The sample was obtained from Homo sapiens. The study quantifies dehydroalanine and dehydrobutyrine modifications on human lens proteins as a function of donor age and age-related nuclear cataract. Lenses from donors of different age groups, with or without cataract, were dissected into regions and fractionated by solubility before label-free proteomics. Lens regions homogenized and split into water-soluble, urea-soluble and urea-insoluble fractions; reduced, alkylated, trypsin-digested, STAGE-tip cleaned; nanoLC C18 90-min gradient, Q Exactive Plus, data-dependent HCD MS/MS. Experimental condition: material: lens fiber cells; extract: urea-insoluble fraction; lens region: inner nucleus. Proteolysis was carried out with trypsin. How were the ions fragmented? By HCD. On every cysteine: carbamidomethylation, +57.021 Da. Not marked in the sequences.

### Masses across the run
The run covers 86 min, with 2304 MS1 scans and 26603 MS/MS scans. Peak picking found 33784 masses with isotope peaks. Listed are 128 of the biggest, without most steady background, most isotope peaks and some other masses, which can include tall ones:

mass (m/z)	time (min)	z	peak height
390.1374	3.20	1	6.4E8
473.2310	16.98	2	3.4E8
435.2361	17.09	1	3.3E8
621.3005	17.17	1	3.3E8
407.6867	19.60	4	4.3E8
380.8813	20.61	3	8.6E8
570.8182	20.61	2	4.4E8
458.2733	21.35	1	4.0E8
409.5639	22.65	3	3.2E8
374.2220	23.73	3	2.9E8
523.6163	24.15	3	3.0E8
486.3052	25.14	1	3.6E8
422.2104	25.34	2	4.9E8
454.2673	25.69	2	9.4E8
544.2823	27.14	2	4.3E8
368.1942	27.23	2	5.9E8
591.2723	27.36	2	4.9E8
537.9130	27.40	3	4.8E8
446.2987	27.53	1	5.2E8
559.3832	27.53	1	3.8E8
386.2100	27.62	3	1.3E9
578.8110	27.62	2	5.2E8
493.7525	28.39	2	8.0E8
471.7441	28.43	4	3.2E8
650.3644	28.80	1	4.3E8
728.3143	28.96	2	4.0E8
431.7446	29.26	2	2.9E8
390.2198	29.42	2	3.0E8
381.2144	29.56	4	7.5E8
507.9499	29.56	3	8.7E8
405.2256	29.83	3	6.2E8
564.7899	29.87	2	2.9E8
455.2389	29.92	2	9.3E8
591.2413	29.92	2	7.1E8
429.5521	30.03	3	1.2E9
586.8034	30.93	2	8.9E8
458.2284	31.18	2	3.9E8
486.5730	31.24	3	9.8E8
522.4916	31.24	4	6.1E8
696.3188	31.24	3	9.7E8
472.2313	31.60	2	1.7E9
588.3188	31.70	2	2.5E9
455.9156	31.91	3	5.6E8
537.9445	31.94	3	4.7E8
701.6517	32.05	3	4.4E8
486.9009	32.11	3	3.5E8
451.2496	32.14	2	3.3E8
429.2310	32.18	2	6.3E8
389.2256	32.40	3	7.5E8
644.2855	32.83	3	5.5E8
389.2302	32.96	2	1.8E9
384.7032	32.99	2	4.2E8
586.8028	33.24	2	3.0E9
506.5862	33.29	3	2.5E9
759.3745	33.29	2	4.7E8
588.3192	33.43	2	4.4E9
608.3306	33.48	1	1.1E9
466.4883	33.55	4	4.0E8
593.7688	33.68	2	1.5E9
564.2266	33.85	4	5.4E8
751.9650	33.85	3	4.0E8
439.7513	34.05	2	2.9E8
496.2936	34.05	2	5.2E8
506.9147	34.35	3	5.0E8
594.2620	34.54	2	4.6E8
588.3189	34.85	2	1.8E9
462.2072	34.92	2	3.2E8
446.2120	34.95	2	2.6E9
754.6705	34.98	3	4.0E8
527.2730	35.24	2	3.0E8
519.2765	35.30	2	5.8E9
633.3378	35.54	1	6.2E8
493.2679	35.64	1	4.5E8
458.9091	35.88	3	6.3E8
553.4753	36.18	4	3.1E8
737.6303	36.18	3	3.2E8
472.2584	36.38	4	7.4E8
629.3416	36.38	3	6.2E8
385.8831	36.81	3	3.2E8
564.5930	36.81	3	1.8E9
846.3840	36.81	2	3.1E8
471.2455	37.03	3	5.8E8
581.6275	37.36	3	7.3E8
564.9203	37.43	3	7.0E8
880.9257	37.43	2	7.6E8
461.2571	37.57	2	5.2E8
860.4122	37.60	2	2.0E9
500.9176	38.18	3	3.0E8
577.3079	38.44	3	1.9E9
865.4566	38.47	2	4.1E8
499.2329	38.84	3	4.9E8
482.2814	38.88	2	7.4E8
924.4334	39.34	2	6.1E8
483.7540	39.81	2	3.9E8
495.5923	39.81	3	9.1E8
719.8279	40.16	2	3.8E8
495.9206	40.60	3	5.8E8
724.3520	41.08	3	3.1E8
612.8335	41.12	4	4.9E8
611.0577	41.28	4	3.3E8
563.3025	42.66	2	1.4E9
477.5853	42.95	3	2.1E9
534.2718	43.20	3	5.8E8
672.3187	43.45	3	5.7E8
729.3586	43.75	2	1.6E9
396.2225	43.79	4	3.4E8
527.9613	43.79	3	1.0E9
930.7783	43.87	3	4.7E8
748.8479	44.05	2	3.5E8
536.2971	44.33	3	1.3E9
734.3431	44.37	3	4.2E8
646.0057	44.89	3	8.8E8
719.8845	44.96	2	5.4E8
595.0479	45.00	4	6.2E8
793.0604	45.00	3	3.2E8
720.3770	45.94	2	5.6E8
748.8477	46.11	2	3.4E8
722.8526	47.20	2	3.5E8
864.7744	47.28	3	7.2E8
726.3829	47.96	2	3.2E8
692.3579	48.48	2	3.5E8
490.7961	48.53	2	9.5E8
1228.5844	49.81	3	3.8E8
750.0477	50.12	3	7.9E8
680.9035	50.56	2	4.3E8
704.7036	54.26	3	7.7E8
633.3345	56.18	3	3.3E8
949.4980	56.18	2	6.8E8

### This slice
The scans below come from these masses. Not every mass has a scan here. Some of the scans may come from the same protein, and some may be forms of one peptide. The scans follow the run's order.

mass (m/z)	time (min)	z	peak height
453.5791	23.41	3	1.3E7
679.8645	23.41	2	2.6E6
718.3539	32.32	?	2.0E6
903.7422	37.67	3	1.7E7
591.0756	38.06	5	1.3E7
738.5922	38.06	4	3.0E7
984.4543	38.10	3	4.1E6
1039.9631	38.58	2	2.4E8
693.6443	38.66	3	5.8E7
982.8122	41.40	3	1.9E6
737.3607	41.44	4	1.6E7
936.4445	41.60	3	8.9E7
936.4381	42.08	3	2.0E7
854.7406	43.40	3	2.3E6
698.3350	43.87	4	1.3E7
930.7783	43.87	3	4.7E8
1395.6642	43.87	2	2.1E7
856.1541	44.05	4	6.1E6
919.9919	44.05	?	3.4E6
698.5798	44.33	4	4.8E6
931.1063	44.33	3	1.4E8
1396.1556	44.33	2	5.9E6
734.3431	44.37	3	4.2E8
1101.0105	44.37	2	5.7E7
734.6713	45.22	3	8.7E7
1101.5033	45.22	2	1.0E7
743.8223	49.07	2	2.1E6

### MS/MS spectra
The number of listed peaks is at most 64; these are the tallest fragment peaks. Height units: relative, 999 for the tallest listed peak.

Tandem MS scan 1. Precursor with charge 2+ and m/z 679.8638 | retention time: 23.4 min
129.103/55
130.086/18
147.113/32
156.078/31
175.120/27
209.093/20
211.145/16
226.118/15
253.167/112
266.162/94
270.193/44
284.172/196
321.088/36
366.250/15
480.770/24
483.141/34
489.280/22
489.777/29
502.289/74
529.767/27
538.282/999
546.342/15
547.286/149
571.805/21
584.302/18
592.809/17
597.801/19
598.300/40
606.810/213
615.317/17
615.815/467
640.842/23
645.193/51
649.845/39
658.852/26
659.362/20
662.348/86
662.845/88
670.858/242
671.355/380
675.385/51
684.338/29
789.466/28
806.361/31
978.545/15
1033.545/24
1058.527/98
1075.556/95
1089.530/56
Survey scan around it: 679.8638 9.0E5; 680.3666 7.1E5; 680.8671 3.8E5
Ions assigned: 147.113 = y1 +K, 284.172 = y2 +H, 684.338 = y5 +RED, 1089.530 = y8 +LYE, 270.193 = b2 +LR, 546.342 = b4 +LY, 675.385 = b5 +E, 480.770 = b7++ +RE, 1075.556 = b8 +D, 538.282 = b8++, 606.810 = b9++ +H, 129.103 = y1-H2O, 130.086 = y1-NH3, 266.162 = y2-H2O, 253.167 = b2-NH3, 366.250 = b3-NH3, 1058.527 = b8-NH3, 529.767 = b8-NH3++, 597.801 = b9-H2O++, 598.300 = b9-NH3++, 670.858 = p-H2O++, 671.355 = p-NH3++
Putative IDs:
1) LRLYEREDHK | 99%

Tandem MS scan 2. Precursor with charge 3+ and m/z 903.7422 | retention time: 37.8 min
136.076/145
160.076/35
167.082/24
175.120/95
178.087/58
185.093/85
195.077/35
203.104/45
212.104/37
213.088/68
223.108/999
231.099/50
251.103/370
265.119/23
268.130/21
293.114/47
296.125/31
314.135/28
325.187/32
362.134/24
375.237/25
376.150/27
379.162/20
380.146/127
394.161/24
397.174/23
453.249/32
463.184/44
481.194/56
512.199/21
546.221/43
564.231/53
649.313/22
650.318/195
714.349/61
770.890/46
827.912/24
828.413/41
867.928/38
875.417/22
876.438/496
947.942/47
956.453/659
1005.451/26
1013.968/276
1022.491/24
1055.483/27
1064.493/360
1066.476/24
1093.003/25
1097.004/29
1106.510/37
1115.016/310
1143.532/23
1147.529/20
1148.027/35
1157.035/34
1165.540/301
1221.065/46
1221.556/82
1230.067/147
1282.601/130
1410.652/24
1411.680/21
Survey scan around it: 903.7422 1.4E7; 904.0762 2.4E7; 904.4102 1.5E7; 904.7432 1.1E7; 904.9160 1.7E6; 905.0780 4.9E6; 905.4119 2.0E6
Ions assigned: 175.120 = y1 +R, 375.237 = y3 +SI, 649.313 = y5 +CN, 650.318 = y10++, 714.349 = y11++ +Q, 770.890 = y12++ +L, 827.912 = y13++ +N, 876.438 = y14++ +P, 956.453 = y15++ +C, 1013.968 = y16++ +D, 1064.493 = y17++ +T, 1115.016 = y18++ +T, 1165.540 = y19++ +T, 1230.067 = y20++ +E, 251.103 = b2 +SY, 380.146 = b3 +E, 481.194 = b4 +T, 875.417 = y7-NH3, 1022.491 = y8-NH3, 1282.601 = y10-NH3, 1410.652 = y11-NH3, 867.928 = y14-NH3++, 947.942 = y15-NH3++, 1005.451 = y16-NH3++, 1055.483 = y17-H2O++, 1106.510 = y18-NH3++, 1157.035 = y19-NH3++, 1221.065 = y20-H2O++, 1221.556 = y20-NH3++, 362.134 = b3-H2O, 463.184 = b4-H2O, 564.231 = b5-H2O, 223.108 = a2, 185.093 = internal TT-H2O, 203.104 = internal TT, 212.104 = internal PN, 213.088 = internal ET-H2O, 231.099 = internal ET, 265.119 = internal YE-CO, 293.114 = internal YE, 325.187 = internal PNL, 376.150 = internal YET-H2O, 394.161 = internal YET, 453.249 = internal PNLQ, 136.076 = imm. Y, 828.413 = y13++ M+1
Putative IDs:
1) SYETTTDCPNLQPYFSRCNSIR | 99%

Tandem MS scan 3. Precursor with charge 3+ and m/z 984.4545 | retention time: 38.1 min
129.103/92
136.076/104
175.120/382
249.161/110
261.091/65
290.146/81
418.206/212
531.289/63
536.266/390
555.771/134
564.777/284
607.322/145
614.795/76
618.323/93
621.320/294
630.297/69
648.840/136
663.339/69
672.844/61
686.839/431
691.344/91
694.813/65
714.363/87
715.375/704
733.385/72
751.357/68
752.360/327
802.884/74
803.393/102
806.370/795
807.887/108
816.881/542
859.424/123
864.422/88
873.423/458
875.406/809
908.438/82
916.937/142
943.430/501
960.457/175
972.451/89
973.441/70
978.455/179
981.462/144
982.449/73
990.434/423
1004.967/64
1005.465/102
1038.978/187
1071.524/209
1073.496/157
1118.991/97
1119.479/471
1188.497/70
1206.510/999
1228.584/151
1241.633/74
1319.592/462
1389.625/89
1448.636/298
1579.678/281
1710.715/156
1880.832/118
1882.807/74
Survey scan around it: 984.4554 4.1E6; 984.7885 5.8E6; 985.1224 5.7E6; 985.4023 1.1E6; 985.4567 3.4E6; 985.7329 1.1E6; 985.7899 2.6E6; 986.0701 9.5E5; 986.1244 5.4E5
Ions assigned: 175.120 = y1 +R, 290.146 = y2 +D, 418.206 = y3 +Q, 531.289 = y4 +I, 618.323 = y5 +S, 715.375 = y6 +P, 875.406 = y7 +C, 990.434 = y8 +D, 1119.479 = y9 +E, 1206.510 = y10 +S, 1319.592 = y11 +L, 1448.636 = y12 +E, 1579.678 = y13 +M, 1710.715 = y14 +M, 1880.832 = y16 +GL, 1004.967 = y17++ +K, 1073.496 = y18++ +H, 691.344 = b5, 806.370 = b6 +D, 943.430 = b7 +H, 1071.524 = b8 +K, 536.266 = b8++, 564.777 = b9++ +G, 1241.633 = b10 +L, 621.320 = b10++, 686.839 = b11++ +M, 752.360 = b12++ +M, 816.881 = b13++ +E, 873.423 = b14++ +L, 916.937 = b15++ +S, 981.462 = b16++ +E, 1038.978 = b17++ +D, 1118.991 = b18++ +C, 1188.497 = y10-H2O, 555.771 = b9-H2O++, 864.422 = b14-H2O++, 972.451 = b16-H2O++, 249.161 = a2, 978.455 = p-H2O+++, 261.091 = internal ME, 136.076 = imm. Y, 1005.465 = y17++ M+1
Putative IDs:
1) LYEREDHKGLMMELSEDCPSIQDR | 99%

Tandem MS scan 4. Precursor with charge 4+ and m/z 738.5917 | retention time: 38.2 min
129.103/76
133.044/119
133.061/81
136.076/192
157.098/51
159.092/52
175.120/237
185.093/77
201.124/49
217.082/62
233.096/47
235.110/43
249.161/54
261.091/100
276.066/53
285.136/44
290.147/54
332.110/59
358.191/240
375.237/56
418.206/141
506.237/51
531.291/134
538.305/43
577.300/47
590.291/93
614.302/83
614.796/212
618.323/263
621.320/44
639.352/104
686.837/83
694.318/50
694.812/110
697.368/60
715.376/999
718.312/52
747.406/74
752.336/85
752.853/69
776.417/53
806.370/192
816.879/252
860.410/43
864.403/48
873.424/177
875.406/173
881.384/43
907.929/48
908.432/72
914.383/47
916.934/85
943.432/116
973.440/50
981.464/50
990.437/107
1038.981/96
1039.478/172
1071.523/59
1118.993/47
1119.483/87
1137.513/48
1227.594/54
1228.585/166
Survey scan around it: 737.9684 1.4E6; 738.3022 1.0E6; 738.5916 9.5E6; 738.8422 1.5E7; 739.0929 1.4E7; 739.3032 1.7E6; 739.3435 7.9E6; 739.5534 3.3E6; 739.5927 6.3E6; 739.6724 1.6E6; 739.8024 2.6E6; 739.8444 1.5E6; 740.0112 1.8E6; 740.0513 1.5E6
Same neutral mass as scan 3, in a different charge state and at about the same time. The peaks in common include scan 3's y2, y3, y4, y5, y6, y7, y8 and y9.
Ions assigned: 175.120 = y1 +R, 290.147 = y2 +D, 418.206 = y3 +Q, 531.291 = y4 +I, 618.323 = y5 +S, 715.376 = y6 +P, 358.191 = y6++, 875.406 = y7 +C, 990.437 = y8 +D, 1119.483 = y9 +E, 806.370 = b6, 943.432 = b7 +H, 1071.523 = b8 +K, 621.320 = b10++ +GL, 686.837 = b11++ +M, 816.879 = b13++ +ME, 873.424 = b14++ +L, 916.934 = b15++ +S, 981.464 = b16++ +E, 1038.981 = b17++ +D, 1118.993 = b18++ +C, 697.368 = y6-H2O, 907.929 = b15-H2O++, 908.432 = b15-NH3++, 249.161 = a2, 157.098 = internal PS-CO, 185.093 = internal PS, 201.124 = internal LS, 217.082 = internal SE, 233.096 = internal ME-CO, 261.091 = internal ME, 276.066 = internal DC, 332.110 = internal SED, 133.044 = imm. C(cam), 136.076 = imm. Y, 1039.478 = b17++ M+1
Putative IDs:
1) LYEREDHKGLMMELSEDCPSIQDR | 99%

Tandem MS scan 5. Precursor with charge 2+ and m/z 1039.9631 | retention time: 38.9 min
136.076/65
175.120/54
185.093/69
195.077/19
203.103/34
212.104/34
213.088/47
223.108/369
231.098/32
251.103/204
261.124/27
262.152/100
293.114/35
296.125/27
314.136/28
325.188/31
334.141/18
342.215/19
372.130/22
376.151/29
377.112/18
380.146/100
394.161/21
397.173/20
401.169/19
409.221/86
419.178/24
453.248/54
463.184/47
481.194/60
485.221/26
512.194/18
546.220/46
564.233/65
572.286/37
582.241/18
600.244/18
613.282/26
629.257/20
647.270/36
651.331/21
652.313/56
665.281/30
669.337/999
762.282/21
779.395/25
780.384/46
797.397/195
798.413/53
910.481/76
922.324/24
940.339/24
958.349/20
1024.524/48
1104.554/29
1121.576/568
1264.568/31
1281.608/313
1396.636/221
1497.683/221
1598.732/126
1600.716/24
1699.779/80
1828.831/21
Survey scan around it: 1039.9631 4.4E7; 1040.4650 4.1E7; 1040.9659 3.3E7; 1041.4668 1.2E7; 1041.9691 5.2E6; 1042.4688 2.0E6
Compared with scan 2, this peptide measures about 630.29 Da lighter. The peaks in common include scan 2's b2, b3, b4 and y1.
Ions assigned: 175.120 = y1 +R, 262.152 = y2 +S, 409.221 = y3 +F, 572.286 = y4 +Y, 669.337 = y5 +P, 797.397 = y6 +Q, 910.481 = y7 +L, 1024.524 = y8 +N, 1121.576 = y9 +P, 1281.608 = y10 +C, 1396.636 = y11 +D, 1497.683 = y12 +T, 1598.732 = y13 +T, 1699.779 = y14 +T, 1828.831 = y15 +E, 251.103 = b2 +SY, 380.146 = b3 +E, 481.194 = b4 +T, 582.241 = b5 +T, 958.349 = b8 +TDC, 651.331 = y5-H2O, 652.313 = y5-NH3, 1104.554 = y9-NH3, 463.184 = b4-H2O, 564.233 = b5-H2O, 665.281 = b6-H2O, 940.339 = b8-H2O, 223.108 = a2, 185.093 = internal TT-H2O, 203.103 = internal TT, 212.104 = internal PN, 213.088 = internal ET-H2O, 231.098 = internal ET, 261.124 = internal PY, 293.114 = internal YE, 325.188 = internal PNL, 376.151 = internal YET-H2O, 377.112 = internal TDC, 394.161 = internal YET, 419.178 = internal TTTD, 453.248 = internal PNLQ, 485.221 = internal CPNL, 136.076 = imm. Y
Putative IDs:
1) SYETTTDCPNLQPYFSR | 99%

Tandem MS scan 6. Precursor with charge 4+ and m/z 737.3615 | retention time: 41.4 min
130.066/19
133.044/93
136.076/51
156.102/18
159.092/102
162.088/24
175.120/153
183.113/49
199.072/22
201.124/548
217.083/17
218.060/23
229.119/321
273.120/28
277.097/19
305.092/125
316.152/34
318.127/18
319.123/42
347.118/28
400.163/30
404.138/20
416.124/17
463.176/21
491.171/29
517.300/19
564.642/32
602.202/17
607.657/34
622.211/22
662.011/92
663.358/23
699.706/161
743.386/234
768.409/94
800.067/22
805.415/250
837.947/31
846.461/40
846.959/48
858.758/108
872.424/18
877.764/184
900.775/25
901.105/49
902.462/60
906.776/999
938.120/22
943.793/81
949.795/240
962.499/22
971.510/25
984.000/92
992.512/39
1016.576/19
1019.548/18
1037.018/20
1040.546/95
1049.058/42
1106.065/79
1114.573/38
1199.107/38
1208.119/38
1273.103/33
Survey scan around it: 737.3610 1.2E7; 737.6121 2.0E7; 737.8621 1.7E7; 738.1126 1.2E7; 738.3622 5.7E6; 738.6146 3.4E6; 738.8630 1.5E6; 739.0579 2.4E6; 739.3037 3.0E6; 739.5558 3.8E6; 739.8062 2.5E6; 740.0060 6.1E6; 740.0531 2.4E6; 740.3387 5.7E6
Ions assigned: 175.120 = y1 +R, 517.300 = y8++, 768.409 = y12++, 846.461 = y13++ +R, 564.642 = y13+++, 607.657 = y14+++ +E, 992.512 = y15++ +Y, 662.011 = y15+++, 1049.058 = y16++ +L, 699.706 = y16+++, 1114.573 = y17++ +M, 743.386 = y17+++, 805.415 = y18+++ +W, 858.758 = y19+++ +C, 877.764 = y20+++ +G, 906.776 = y21+++ +S, 949.795 = y22+++ +E, 229.119 = b2 +VE, 316.152 = b3 +S, 1016.576 = y8-NH3, 837.947 = y13-NH3++, 902.462 = y14-NH3++, 984.000 = y15-NH3++, 1040.546 = y16-NH3++, 1106.065 = y17-NH3++, 1199.107 = y18-NH3++, 201.124 = a2, 199.072 = internal ES-H2O, 217.083 = internal ES, 218.060 = internal GC, 305.092 = internal SGC, 318.127 = internal WM, 319.123 = internal CW-CO, 347.118 = internal CW, 404.138 = internal GCW, 491.171 = internal SGCW, 133.044 = imm. C(cam), 136.076 = imm. Y, 159.092 = imm. W, 846.959 = y13++ M+1
Putative IDs:
1) VESGCWMLYERPNYQGQQYLLRR | 99%

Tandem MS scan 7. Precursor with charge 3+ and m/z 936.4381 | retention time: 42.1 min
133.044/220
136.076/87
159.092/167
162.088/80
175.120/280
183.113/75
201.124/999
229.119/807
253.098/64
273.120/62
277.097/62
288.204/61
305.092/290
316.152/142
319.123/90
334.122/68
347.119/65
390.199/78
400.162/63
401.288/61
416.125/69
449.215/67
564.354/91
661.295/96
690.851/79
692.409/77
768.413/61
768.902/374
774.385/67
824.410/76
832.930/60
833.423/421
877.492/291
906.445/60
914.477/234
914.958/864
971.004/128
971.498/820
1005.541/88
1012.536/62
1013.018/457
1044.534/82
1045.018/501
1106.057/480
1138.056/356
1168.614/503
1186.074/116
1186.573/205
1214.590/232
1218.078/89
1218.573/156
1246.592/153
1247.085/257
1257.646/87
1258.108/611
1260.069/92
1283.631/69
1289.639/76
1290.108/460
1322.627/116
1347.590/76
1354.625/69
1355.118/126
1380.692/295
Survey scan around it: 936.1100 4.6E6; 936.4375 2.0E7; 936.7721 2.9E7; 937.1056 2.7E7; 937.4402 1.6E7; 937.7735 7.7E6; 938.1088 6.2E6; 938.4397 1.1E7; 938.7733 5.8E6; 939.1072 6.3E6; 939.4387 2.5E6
Relative to scan 6, this peptide measures about 139.12 Da lighter. Recurring here: scan 6's b2, b3 and y1. Shifted by that mass, divided by the ion's charge: that scan's y17++ to 1045.018 (y16++ here).
Ions assigned: 175.120 = y1 +R, 288.204 = y2 +L, 401.288 = y3 +L, 564.354 = y4 +Y, 692.409 = y5 +Q, 877.492 = y7 +GQ, 1005.541 = y8 +Q, 1168.614 = y9 +Y, 1283.631 = y10 +N[+0.9840], 1380.692 = y11 +P, 690.851 = y11++, 768.902 = y12++ +R, 833.423 = y13++ +E, 914.958 = y14++ +Y, 971.498 = y15++ +L, 1045.018 = y16++ +M[+15.9949], 1138.056 = y17++ +W, 1218.078 = y18++ +C, 1246.592 = y19++ +G, 1290.108 = y20++ +S, 1354.625 = y21++ +E, 229.119 = b2 +VE, 316.152 = b3 +S, 824.410 = y13-H2O++, 906.445 = y14-NH3++, 1013.018 = y16-CH4SO++, 1106.057 = y17-CH4SO++, 1186.074 = y18-CH4SO++, 1214.590 = y19-CH4SO++, 1258.108 = y20-CH4SO++, 1322.627 = y21-CH4SO++, 201.124 = a2, 305.092 = internal SGC, 319.123 = internal CW-CO, 334.122 = internal WM[+15.9949], 347.119 = internal CW, 449.215 = internal YER, 133.044 = imm. C(cam), 136.076 = imm. Y, 159.092 = imm. W, 1186.573 = y18-CH4SO++ M+1, 1218.573 = y18++ M+1, 1247.085 = y19++ M+1, 1355.118 = y21++ M+1
Putative IDs:
1) VESGCWM[+15.9949]LYERPN[+0.9840]YQGQQYLLR | 98%

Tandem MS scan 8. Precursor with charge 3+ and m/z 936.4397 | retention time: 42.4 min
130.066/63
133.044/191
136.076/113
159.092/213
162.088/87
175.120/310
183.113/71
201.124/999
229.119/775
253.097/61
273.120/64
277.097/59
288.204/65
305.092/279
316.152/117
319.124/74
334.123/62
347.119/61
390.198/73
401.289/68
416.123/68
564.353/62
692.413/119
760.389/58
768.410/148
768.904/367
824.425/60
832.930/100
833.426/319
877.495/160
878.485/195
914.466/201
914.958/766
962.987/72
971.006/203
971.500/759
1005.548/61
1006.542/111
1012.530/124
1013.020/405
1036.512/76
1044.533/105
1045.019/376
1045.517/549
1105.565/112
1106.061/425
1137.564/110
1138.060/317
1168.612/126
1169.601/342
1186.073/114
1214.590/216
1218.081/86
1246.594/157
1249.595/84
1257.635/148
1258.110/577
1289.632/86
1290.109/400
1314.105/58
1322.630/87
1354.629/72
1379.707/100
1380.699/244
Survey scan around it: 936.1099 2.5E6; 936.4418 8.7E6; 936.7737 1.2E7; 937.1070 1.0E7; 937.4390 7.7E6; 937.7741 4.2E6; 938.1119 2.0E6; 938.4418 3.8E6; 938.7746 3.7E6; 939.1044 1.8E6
Same precursor as scan 7 and at about the same time. A modification may sit on another residue here, which would move the fragments between the two sites. Recurring here: scan 7's y14++, y15++, y16++, y17++, y18++, y19++, y20++ and y21++.
Ions assigned: 175.120 = y1 +R, 288.204 = y2 +L, 401.289 = y3 +L, 564.353 = y4 +Y, 692.413 = y5 +Q, 877.495 = y7 +GQ, 1006.542 = y8 +Q[+0.9840], 1169.601 = y9 +Y, 1380.699 = y11 +PN, 768.904 = y12++ +R, 833.426 = y13++ +E, 914.958 = y14++ +Y, 971.500 = y15++ +L, 1045.019 = y16++ +M[+15.9949], 1138.060 = y17++ +W, 1218.081 = y18++ +C, 1246.594 = y19++ +G, 1290.109 = y20++ +S, 1354.629 = y21++ +E, 229.119 = b2 +VE, 316.152 = b3 +S, 760.389 = y12-NH3++, 824.425 = y13-H2O++, 962.987 = y15-NH3++, 1013.020 = y16-CH4SO++, 1036.512 = y16-NH3++, 1106.061 = y17-CH4SO++, 1186.073 = y18-CH4SO++, 1214.590 = y19-CH4SO++, 1258.110 = y20-CH4SO++, 1322.630 = y21-CH4SO++, 201.124 = a2, 305.092 = internal SGC, 319.124 = internal CW-CO, 334.123 = internal WM[+15.9949], 347.119 = internal CW, 133.044 = imm. C(cam), 136.076 = imm. Y, 159.092 = imm. W, 1045.517 = y16++ M+1
Putative IDs:
1) VESGCWM[+15.9949]LYERPNYQ[+0.9840]GQQYLLR | 55%
2) VESGCWM[+15.9949]LYERPN[+0.9840]YQGQQYLLR | 30%
3) VESGCWM[+15.9949]LYERPNYQGQ[+0.9840]QYLLR | 15%

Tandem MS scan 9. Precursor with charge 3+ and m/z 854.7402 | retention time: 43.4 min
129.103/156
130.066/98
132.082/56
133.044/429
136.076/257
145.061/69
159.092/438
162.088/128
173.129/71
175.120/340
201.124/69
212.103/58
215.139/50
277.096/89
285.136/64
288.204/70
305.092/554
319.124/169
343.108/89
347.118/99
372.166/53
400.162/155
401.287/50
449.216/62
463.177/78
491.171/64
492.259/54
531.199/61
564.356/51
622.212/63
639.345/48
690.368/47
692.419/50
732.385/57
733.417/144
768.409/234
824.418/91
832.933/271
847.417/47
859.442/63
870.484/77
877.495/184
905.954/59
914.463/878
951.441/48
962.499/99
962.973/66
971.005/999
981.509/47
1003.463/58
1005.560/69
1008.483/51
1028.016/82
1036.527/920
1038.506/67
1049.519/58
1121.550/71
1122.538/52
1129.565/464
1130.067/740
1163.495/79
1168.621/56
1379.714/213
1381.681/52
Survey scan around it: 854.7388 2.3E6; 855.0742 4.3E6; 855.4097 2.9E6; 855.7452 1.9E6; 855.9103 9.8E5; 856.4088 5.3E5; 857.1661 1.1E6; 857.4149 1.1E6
Compared with scan 7, this peptide measures about 245.09 Da lighter. Shared peaks include scan 7's y1, y2, y3, y4, y5, y7, y8 and y9.
Ions assigned: 175.120 = y1 +R, 288.204 = y2 +L, 401.287 = y3 +L, 564.356 = y4 +Y, 692.419 = y5 +Q, 877.495 = y7 +GQ, 1005.560 = y8 +Q, 1168.621 = y9 +Y, 1379.714 = y11 +PN, 690.368 = y11++, 768.409 = y12++ +R, 832.933 = y13++ +E, 914.463 = y14++ +Y, 971.005 = y15++ +L, 1036.527 = y16++ +M, 1129.565 = y17++ +W, 145.061 = b2 +SG, 305.092 = b3 +C, 491.171 = b4 +W, 622.212 = b5 +M, 824.418 = y13-NH3++, 905.954 = y14-NH3++, 962.499 = y15-NH3++, 1028.016 = y16-NH3++, 277.096 = a3, 463.177 = a4, 212.103 = internal PN, 319.124 = internal CW-CO, 347.118 = internal CW, 449.216 = internal YER, 133.044 = imm. C(cam), 136.076 = imm. Y, 159.092 = imm. W, 1130.067 = y17++ M+1
Putative IDs:
1) SGCWMLYERPNYQGQQYLLR | 99%

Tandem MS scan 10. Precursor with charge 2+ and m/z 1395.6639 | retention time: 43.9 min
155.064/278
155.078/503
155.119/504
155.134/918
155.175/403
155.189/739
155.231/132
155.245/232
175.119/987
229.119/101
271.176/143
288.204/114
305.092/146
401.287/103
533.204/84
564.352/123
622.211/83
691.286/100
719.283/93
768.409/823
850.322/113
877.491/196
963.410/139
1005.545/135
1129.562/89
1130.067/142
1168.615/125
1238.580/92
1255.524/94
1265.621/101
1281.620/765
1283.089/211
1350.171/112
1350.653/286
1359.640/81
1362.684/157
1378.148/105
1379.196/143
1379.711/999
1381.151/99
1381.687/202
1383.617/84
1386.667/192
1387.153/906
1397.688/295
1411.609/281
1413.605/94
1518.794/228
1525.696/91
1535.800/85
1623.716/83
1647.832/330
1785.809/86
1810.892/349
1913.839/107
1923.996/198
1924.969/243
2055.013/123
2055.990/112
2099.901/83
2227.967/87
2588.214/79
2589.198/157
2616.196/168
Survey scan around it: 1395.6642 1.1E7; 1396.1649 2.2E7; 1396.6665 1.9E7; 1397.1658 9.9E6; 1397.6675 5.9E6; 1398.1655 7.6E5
Relative to scan 6, this peptide measures about 156.10 Da lighter. Recurring here: scan 6's b2 and y1. Shifted by that mass, divided by the ion's charge: that scan's y13++ to 768.409 (y12++ here).
Ions assigned: 175.119 = y1 +R, 288.204 = y2 +L, 401.287 = y3 +L, 564.352 = y4 +Y, 877.491 = y7 +GQQ, 1005.545 = y8 +Q, 1168.615 = y9 +Y, 1379.711 = y11 +PN, 1535.800 = y12 +R, 768.409 = y12++, 1129.562 = y17++, 229.119 = b2 +VE, 533.204 = b5 +SGC, 719.283 = b6 +W, 850.322 = b7 +M, 963.410 = b8 +L, 1255.524 = b10 +YE, 1411.609 = b11 +R, 1913.839 = b15, 2616.196 = b21, 271.176 = y2-NH3, 1265.621 = y10-NH3, 1362.684 = y11-NH3, 1518.794 = y12-NH3, 1647.832 = y13-NH3, 1810.892 = y14-NH3, 2055.013 = y16-NH3, 691.286 = a6, 1383.617 = a11, 2588.214 = a21, 1386.667 = p-H2O++, 1387.153 = p-NH3++, 305.092 = internal SGC, 1130.067 = y17++ M+1, 2589.198 = a21 M+1
Putative IDs:
1) VESGCWMLYERPNYQGQQYLLR | 99%

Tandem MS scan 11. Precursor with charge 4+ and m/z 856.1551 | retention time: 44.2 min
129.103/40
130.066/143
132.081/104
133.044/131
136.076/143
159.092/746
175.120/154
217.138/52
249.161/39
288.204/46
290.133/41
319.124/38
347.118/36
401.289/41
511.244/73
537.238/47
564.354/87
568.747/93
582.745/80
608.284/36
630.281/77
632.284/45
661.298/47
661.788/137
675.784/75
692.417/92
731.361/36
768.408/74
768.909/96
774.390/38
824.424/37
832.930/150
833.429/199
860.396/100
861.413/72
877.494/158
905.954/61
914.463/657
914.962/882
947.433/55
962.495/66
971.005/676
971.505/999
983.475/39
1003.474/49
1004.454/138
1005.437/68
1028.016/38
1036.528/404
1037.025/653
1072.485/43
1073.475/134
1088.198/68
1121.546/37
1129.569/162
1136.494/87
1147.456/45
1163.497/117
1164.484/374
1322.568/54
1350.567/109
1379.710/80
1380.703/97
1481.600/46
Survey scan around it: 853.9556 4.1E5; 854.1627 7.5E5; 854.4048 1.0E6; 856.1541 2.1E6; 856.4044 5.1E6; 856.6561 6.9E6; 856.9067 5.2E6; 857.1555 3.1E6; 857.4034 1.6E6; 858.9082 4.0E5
Compared with scan 7, the neutral mass is about 614.30 Da heavier. The peaks in common include scan 7's y1, y2, y3, y4, y5 and y7.
Ions assigned: 175.120 = y1 +R, 288.204 = y2 +L, 401.289 = y3 +L, 564.354 = y4 +Y, 692.417 = y5 +Q, 877.494 = y7 +GQ, 1379.710 = y11, 768.408 = y12++ +R, 832.930 = y13++ +E, 914.463 = y14++ +Y, 971.005 = y15++ +L, 1036.528 = y16++ +M, 1129.569 = y17++ +W, 632.284 = b5, 731.361 = b6 +V, 860.396 = b7 +E, 947.433 = b8 +S, 1004.454 = b9 +G, 1164.484 = b10 +C, 582.745 = b10++, 1350.567 = b11 +W, 675.784 = b11++, 1481.600 = b12 +M, 824.424 = y13-NH3++, 905.954 = y14-NH3++, 962.495 = y15-NH3++, 1028.016 = y16-NH3++, 1147.456 = b10-NH3, 133.044 = a1, 1136.494 = a10, 1322.568 = a11, 319.124 = internal CW-CO, 347.118 = internal CW, 537.238 = internal MLYE, 136.076 = imm. Y, 159.092 = imm. W, 768.909 = y12++ M+1, 833.429 = y13++ M+1, 914.962 = y14++ M+1, 971.505 = y15++ M+1, 1037.025 = y16++ M+1, 1380.703 = y11 M+1
Putative IDs:
1) CN[+0.9840]SIRVESGCWMLYERPNYQGQQYLLR | 95%

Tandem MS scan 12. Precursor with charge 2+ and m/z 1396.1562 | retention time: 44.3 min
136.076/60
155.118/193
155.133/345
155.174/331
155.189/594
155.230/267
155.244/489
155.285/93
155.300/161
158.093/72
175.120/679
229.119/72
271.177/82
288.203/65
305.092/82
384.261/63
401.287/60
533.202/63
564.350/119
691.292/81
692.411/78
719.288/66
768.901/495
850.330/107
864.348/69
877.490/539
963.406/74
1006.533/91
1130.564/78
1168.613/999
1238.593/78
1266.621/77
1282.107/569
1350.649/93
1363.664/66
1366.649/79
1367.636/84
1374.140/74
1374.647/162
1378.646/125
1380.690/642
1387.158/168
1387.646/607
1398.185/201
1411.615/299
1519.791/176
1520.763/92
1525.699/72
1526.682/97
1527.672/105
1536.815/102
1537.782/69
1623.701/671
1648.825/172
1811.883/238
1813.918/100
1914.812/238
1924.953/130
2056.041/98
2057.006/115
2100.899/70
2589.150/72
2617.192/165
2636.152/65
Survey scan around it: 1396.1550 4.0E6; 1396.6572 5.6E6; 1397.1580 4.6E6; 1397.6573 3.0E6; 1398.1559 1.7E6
Relative to scan 10, the neutral mass is about 0.98 Da heavier. Recurring here: that scan's b8, b11, y1, y2, y3, y4, y7 and y9. Shifted by that mass, divided by the ion's charge: scan 10's b15 to 1914.812, b21 to 2617.192, y11 to 1380.690, y12 to 1536.815, y12++ to 768.901.
Ions assigned: 175.120 = y1 +R, 288.203 = y2 +L, 401.287 = y3 +L, 564.350 = y4 +Y, 692.411 = y5 +Q, 877.490 = y7 +GQ, 1168.613 = y9 +YQ, 1380.690 = y11 +PN[+0.9840], 1536.815 = y12 +R, 768.901 = y12++, 1238.593 = y19++, 1282.107 = y20++ +S, 229.119 = b2 +VE, 533.202 = b5 +SGC, 719.288 = b6 +W, 850.330 = b7 +M, 963.406 = b8 +L, 1411.615 = b11 +YER, 1623.701 = b13 +PN[+0.9840], 1914.812 = b15 +YQ, 2617.192 = b21, 158.093 = y1-NH3, 271.177 = y2-NH3, 384.261 = y3-NH3, 1266.621 = y10-NH3, 1363.664 = y11-NH3, 1519.791 = y12-NH3, 1648.825 = y13-NH3, 1811.883 = y14-NH3, 1924.953 = y15-NH3, 691.292 = a6, 1387.158 = p-H2O++, 1387.646 = p-NH3++, 305.092 = internal SGC, 136.076 = imm. Y
Putative IDs:
1) VESGCWMLYERPN[+0.9840]YQGQQYLLR | 98%

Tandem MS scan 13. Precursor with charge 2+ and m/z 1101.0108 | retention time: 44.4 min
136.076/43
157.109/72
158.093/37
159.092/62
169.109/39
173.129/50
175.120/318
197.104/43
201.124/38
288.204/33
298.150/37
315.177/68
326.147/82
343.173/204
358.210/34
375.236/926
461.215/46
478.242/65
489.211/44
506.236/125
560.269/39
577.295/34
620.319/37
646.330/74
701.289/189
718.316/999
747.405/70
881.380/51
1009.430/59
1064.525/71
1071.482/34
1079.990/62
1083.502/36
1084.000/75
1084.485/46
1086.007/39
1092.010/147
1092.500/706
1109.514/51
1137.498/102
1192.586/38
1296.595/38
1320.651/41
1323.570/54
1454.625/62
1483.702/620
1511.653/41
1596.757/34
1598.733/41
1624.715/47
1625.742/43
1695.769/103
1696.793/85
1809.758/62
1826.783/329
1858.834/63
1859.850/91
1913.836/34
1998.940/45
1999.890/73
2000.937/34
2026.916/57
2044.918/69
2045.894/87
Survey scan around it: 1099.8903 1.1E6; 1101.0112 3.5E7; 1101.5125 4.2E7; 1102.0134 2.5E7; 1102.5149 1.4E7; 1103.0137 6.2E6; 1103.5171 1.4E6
Ions assigned: 175.120 = y1 +R, 288.204 = y2 +I, 375.236 = y3 +S, 577.295 = y5 +SD, 747.405 = y7 +GL, 1064.525 = y9 +WM, 1192.586 = y10 +Q, 1320.651 = y11 +Q, 1483.702 = y12 +Y, 1598.733 = y13 +D, 1695.769 = y14 +P, 1858.834 = y15 +Y, 2044.918 = y17 +GE, 343.173 = b3 +RGE, 506.236 = b4 +Y, 718.316 = b6 +PD, 881.380 = b7 +Y, 1009.430 = b8 +Q, 1137.498 = b9 +Q, 1323.570 = b10 +W, 1454.625 = b11 +M, 1511.653 = b12 +G, 1624.715 = b13 +L, 1826.783 = b15 +SD, 1913.836 = b16 +S, 2026.916 = b17 +I, 157.109 = y1-H2O, 158.093 = y1-NH3, 358.210 = y3-NH3, 560.269 = y5-NH3, 197.104 = b2-NH3, 326.147 = b3-NH3, 489.211 = b4-NH3, 701.289 = b6-NH3, 1809.758 = b15-NH3, 315.177 = a3, 478.242 = a4, 1092.010 = p-H2O++, 1092.500 = p-NH3++, 173.129 = internal LS-CO, 201.124 = internal LS, 136.076 = imm. Y, 159.092 = imm. W, 1859.850 = y15 M+1
Putative IDs:
1) RGEYPDYQQWMGLSDSIR | 99%

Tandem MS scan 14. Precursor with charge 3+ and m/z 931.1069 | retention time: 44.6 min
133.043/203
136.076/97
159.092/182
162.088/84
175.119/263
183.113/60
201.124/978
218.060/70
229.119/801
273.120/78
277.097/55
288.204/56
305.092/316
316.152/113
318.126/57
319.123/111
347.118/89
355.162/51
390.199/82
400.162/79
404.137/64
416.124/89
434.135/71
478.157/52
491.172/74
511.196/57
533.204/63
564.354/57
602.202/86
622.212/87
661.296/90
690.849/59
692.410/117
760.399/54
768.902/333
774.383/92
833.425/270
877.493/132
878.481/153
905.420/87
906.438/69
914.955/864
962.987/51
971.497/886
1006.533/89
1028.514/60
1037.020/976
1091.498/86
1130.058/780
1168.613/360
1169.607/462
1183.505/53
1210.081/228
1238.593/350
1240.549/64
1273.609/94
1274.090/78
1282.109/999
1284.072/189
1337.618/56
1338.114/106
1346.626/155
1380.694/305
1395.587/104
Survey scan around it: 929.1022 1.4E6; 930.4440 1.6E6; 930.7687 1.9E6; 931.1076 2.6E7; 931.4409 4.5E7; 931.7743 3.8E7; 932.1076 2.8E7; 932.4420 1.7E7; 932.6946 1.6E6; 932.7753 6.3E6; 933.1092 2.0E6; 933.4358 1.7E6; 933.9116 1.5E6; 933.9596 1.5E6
The same neutral mass as scan 12, in a different charge state and at about the same time. A modification may sit on another residue here, which would move the fragments between the two sites. The peaks in common include that scan's y2, y4, y5, y7, y11, y12++, y19++ and y20++.
Ions assigned: 175.119 = y1 +R, 288.204 = y2 +L, 564.354 = y4 +YL, 692.410 = y5 +Q, 877.493 = y7 +GQ, 1006.533 = y8 +Q[+0.9840], 1169.607 = y9 +Y, 1380.694 = y11 +PN, 690.849 = y11++, 768.902 = y12++ +R, 833.425 = y13++ +E, 914.955 = y14++ +Y, 971.497 = y15++ +L, 1037.020 = y16++ +M, 1130.058 = y17++ +W, 1210.081 = y18++ +C, 1238.593 = y19++ +G, 1282.109 = y20++ +S, 1346.626 = y21++ +E, 229.119 = b2 +VE, 316.152 = b3 +S, 533.204 = b5 +GC, 906.438 = y14-NH3++, 962.987 = y15-NH3++, 1028.514 = y16-NH3++, 1337.618 = y21-H2O++, 1338.114 = y21-NH3++, 355.162 = b4-H2O, 201.124 = a2, 218.060 = internal GC, 305.092 = internal SGC, 318.126 = internal WM, 319.123 = internal CW-CO, 347.118 = internal CW, 404.137 = internal GCW, 434.135 = internal ESGC, 478.157 = internal CWM, 491.172 = internal SGCW, 133.043 = imm. C(cam), 136.076 = imm. Y, 159.092 = imm. W
Putative IDs:
1) VESGCWMLYERPNYQ[+0.9840]GQQYLLR | 60%
2) VESGCWMLYERPN[+0.9840]YQGQQYLLR | 20%
3) VESGCWMLYERPNYQGQ[+0.9840]QYLLR | 15%

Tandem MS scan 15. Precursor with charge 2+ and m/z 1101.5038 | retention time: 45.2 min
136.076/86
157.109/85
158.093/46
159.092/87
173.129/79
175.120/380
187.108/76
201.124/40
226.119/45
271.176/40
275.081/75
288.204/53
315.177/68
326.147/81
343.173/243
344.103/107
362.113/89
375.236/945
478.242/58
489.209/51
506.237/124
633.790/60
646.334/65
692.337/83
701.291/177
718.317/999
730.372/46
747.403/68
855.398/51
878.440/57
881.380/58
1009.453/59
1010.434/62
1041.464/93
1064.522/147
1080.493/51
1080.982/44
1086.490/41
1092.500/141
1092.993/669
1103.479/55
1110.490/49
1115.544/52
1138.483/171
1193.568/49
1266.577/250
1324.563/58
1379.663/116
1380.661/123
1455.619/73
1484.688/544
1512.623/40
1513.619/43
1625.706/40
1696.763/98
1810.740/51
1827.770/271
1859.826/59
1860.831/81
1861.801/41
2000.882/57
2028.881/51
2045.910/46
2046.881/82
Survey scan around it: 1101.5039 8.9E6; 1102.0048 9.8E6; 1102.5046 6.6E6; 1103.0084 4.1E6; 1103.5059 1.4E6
Compared with scan 13, the neutral mass is about 0.99 Da heavier. Recurring here: that scan's b4, b6, b7, y1, y2, y3, y7 and y9. Moved by the same mass: scan 13's b9 to 1138.483, b10 to 1324.563, b12 to 1512.623, b13 to 1625.706, b15 to 1827.770.
Ions assigned: 175.120 = y1 +R, 288.204 = y2 +I, 375.236 = y3 +S, 747.403 = y7, 878.440 = y8 +M, 1064.522 = y9 +W, 1193.568 = y10 +Q[+0.9840], 1484.688 = y12 +YQ, 1696.763 = y14 +PD, 1859.826 = y15 +Y, 2045.910 = y17 +GE, 343.173 = b3 +RGE, 506.237 = b4 +Y, 718.317 = b6 +PD, 881.380 = b7 +Y, 1138.483 = b9 +QQ[+0.9840], 1324.563 = b10 +W, 1512.623 = b12 +MG, 1625.706 = b13 +L, 1827.770 = b15 +SD, 157.109 = y1-H2O, 158.093 = y1-NH3, 271.176 = y2-NH3, 730.372 = y7-NH3, 2028.881 = y17-NH3, 326.147 = b3-NH3, 489.209 = b4-NH3, 701.291 = b6-NH3, 1810.740 = b15-NH3, 315.177 = a3, 478.242 = a4, 1110.490 = a9, 1092.500 = p-H2O++, 1092.993 = p-NH3++, 173.129 = internal LS-CO, 201.124 = internal LS, 136.076 = imm. Y, 159.092 = imm. W, 1513.619 = b12 M+1, 1860.831 = y15 M+1
Putative IDs:
1) RGEYPDYQQ[+0.9840]WMGLSDSIR | 95%
2) RGEYPDYQ[+0.9840]QWMGLSDSIR | 5%

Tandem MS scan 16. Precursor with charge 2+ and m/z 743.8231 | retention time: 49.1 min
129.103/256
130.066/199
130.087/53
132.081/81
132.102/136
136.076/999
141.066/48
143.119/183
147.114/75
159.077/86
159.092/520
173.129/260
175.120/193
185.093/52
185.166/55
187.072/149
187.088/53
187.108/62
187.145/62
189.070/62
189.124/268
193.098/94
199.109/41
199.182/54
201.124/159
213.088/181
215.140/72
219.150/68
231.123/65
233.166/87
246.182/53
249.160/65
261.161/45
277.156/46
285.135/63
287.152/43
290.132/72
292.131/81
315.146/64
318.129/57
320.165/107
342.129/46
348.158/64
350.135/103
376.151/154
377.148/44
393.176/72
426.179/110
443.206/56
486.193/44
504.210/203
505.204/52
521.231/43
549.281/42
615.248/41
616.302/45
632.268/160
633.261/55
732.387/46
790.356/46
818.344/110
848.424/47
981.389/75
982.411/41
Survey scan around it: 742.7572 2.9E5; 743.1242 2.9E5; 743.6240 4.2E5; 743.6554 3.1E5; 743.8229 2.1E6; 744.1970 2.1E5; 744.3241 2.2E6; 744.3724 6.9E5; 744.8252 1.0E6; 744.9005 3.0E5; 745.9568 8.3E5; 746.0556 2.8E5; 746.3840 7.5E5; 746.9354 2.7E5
Ions assigned: 132.102 = y1 +L, 189.124 = y2 +G, 320.165 = y3 +M, 187.072 = b2 +GE, 350.135 = b3 +Y, 159.077 = a2, 376.151 = internal YPD, 443.206 = internal QQW, 504.210 = internal PDYQ, 632.268 = internal PDYQQ, 136.076 = imm. Y, 159.092 = imm. W
Putative IDs:
1) GEYPDYQQWMGL | 75%

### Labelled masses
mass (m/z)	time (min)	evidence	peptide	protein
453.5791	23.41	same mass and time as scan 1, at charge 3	LRLYEREDHK	CRYGC
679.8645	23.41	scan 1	LRLYEREDHK	CRYGC
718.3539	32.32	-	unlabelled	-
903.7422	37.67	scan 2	SYETTTDCPNLQPYFSRCNSIR	CRYGC
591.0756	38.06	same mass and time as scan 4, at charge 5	LYEREDHKGLMMELSEDCPSIQDR	CRYGC
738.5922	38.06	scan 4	LYEREDHKGLMMELSEDCPSIQDR	CRYGC
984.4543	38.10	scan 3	LYEREDHKGLMMELSEDCPSIQDR	CRYGC
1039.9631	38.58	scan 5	SYETTTDCPNLQPYFSR	CRYGC
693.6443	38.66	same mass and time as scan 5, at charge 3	SYETTTDCPNLQPYFSR	CRYGC
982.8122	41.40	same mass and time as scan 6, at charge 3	VESGCWMLYERPNYQGQQYLLRR	CRYGC
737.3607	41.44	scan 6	VESGCWMLYERPNYQGQQYLLRR	CRYGC
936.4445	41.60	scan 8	VESGCWM[+15.9949]LYERPNYQ[+0.9840]GQQYLLR (site uncertain)	CRYGC
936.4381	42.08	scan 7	VESGCWM[+15.9949]LYERPN[+0.9840]YQGQQYLLR	CRYGC
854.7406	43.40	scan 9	SGCWMLYERPNYQGQQYLLR	CRYGC
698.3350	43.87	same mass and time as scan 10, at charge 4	VESGCWMLYERPNYQGQQYLLR	CRYGC
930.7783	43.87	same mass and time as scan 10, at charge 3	VESGCWMLYERPNYQGQQYLLR	CRYGC
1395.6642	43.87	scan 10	VESGCWMLYERPNYQGQQYLLR	CRYGC
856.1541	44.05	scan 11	CN[+0.9840]SIRVESGCWMLYERPNYQGQQYLLR	CRYGC
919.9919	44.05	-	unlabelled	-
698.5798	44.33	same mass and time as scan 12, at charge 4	VESGCWMLYERPN[+0.9840]YQGQQYLLR	CRYGC
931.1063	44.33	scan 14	VESGCWMLYERPNYQ[+0.9840]GQQYLLR (site uncertain)	CRYGC
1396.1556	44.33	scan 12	VESGCWMLYERPN[+0.9840]YQGQQYLLR	CRYGC
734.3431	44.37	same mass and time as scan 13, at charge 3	RGEYPDYQQWMGLSDSIR	CRYGC (or a close relative)
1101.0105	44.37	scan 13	RGEYPDYQQWMGLSDSIR	CRYGC (or a close relative)
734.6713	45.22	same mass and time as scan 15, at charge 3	RGEYPDYQQ[+0.9840]WMGLSDSIR (site uncertain)	CRYGC (or a close relative)
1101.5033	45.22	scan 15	RGEYPDYQQ[+0.9840]WMGLSDSIR (site uncertain)	CRYGC (or a close relative)
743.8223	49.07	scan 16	GEYPDYQQWMGL (uncertain)	CRYGC (or a close relative), if the peptide is right

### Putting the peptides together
- Scans 1, 2, 3, 4, 5, 6, 7, 8, 9, 10, 11, 12, 13, 14 and 15: 9 peptides of Gamma-crystallin C (CRYGC, P07315). These scans cover residues 16-77 and 90-115 of its 174 residues. 1 of the peptides could also come from a close relative. Scan 16 may belong here too.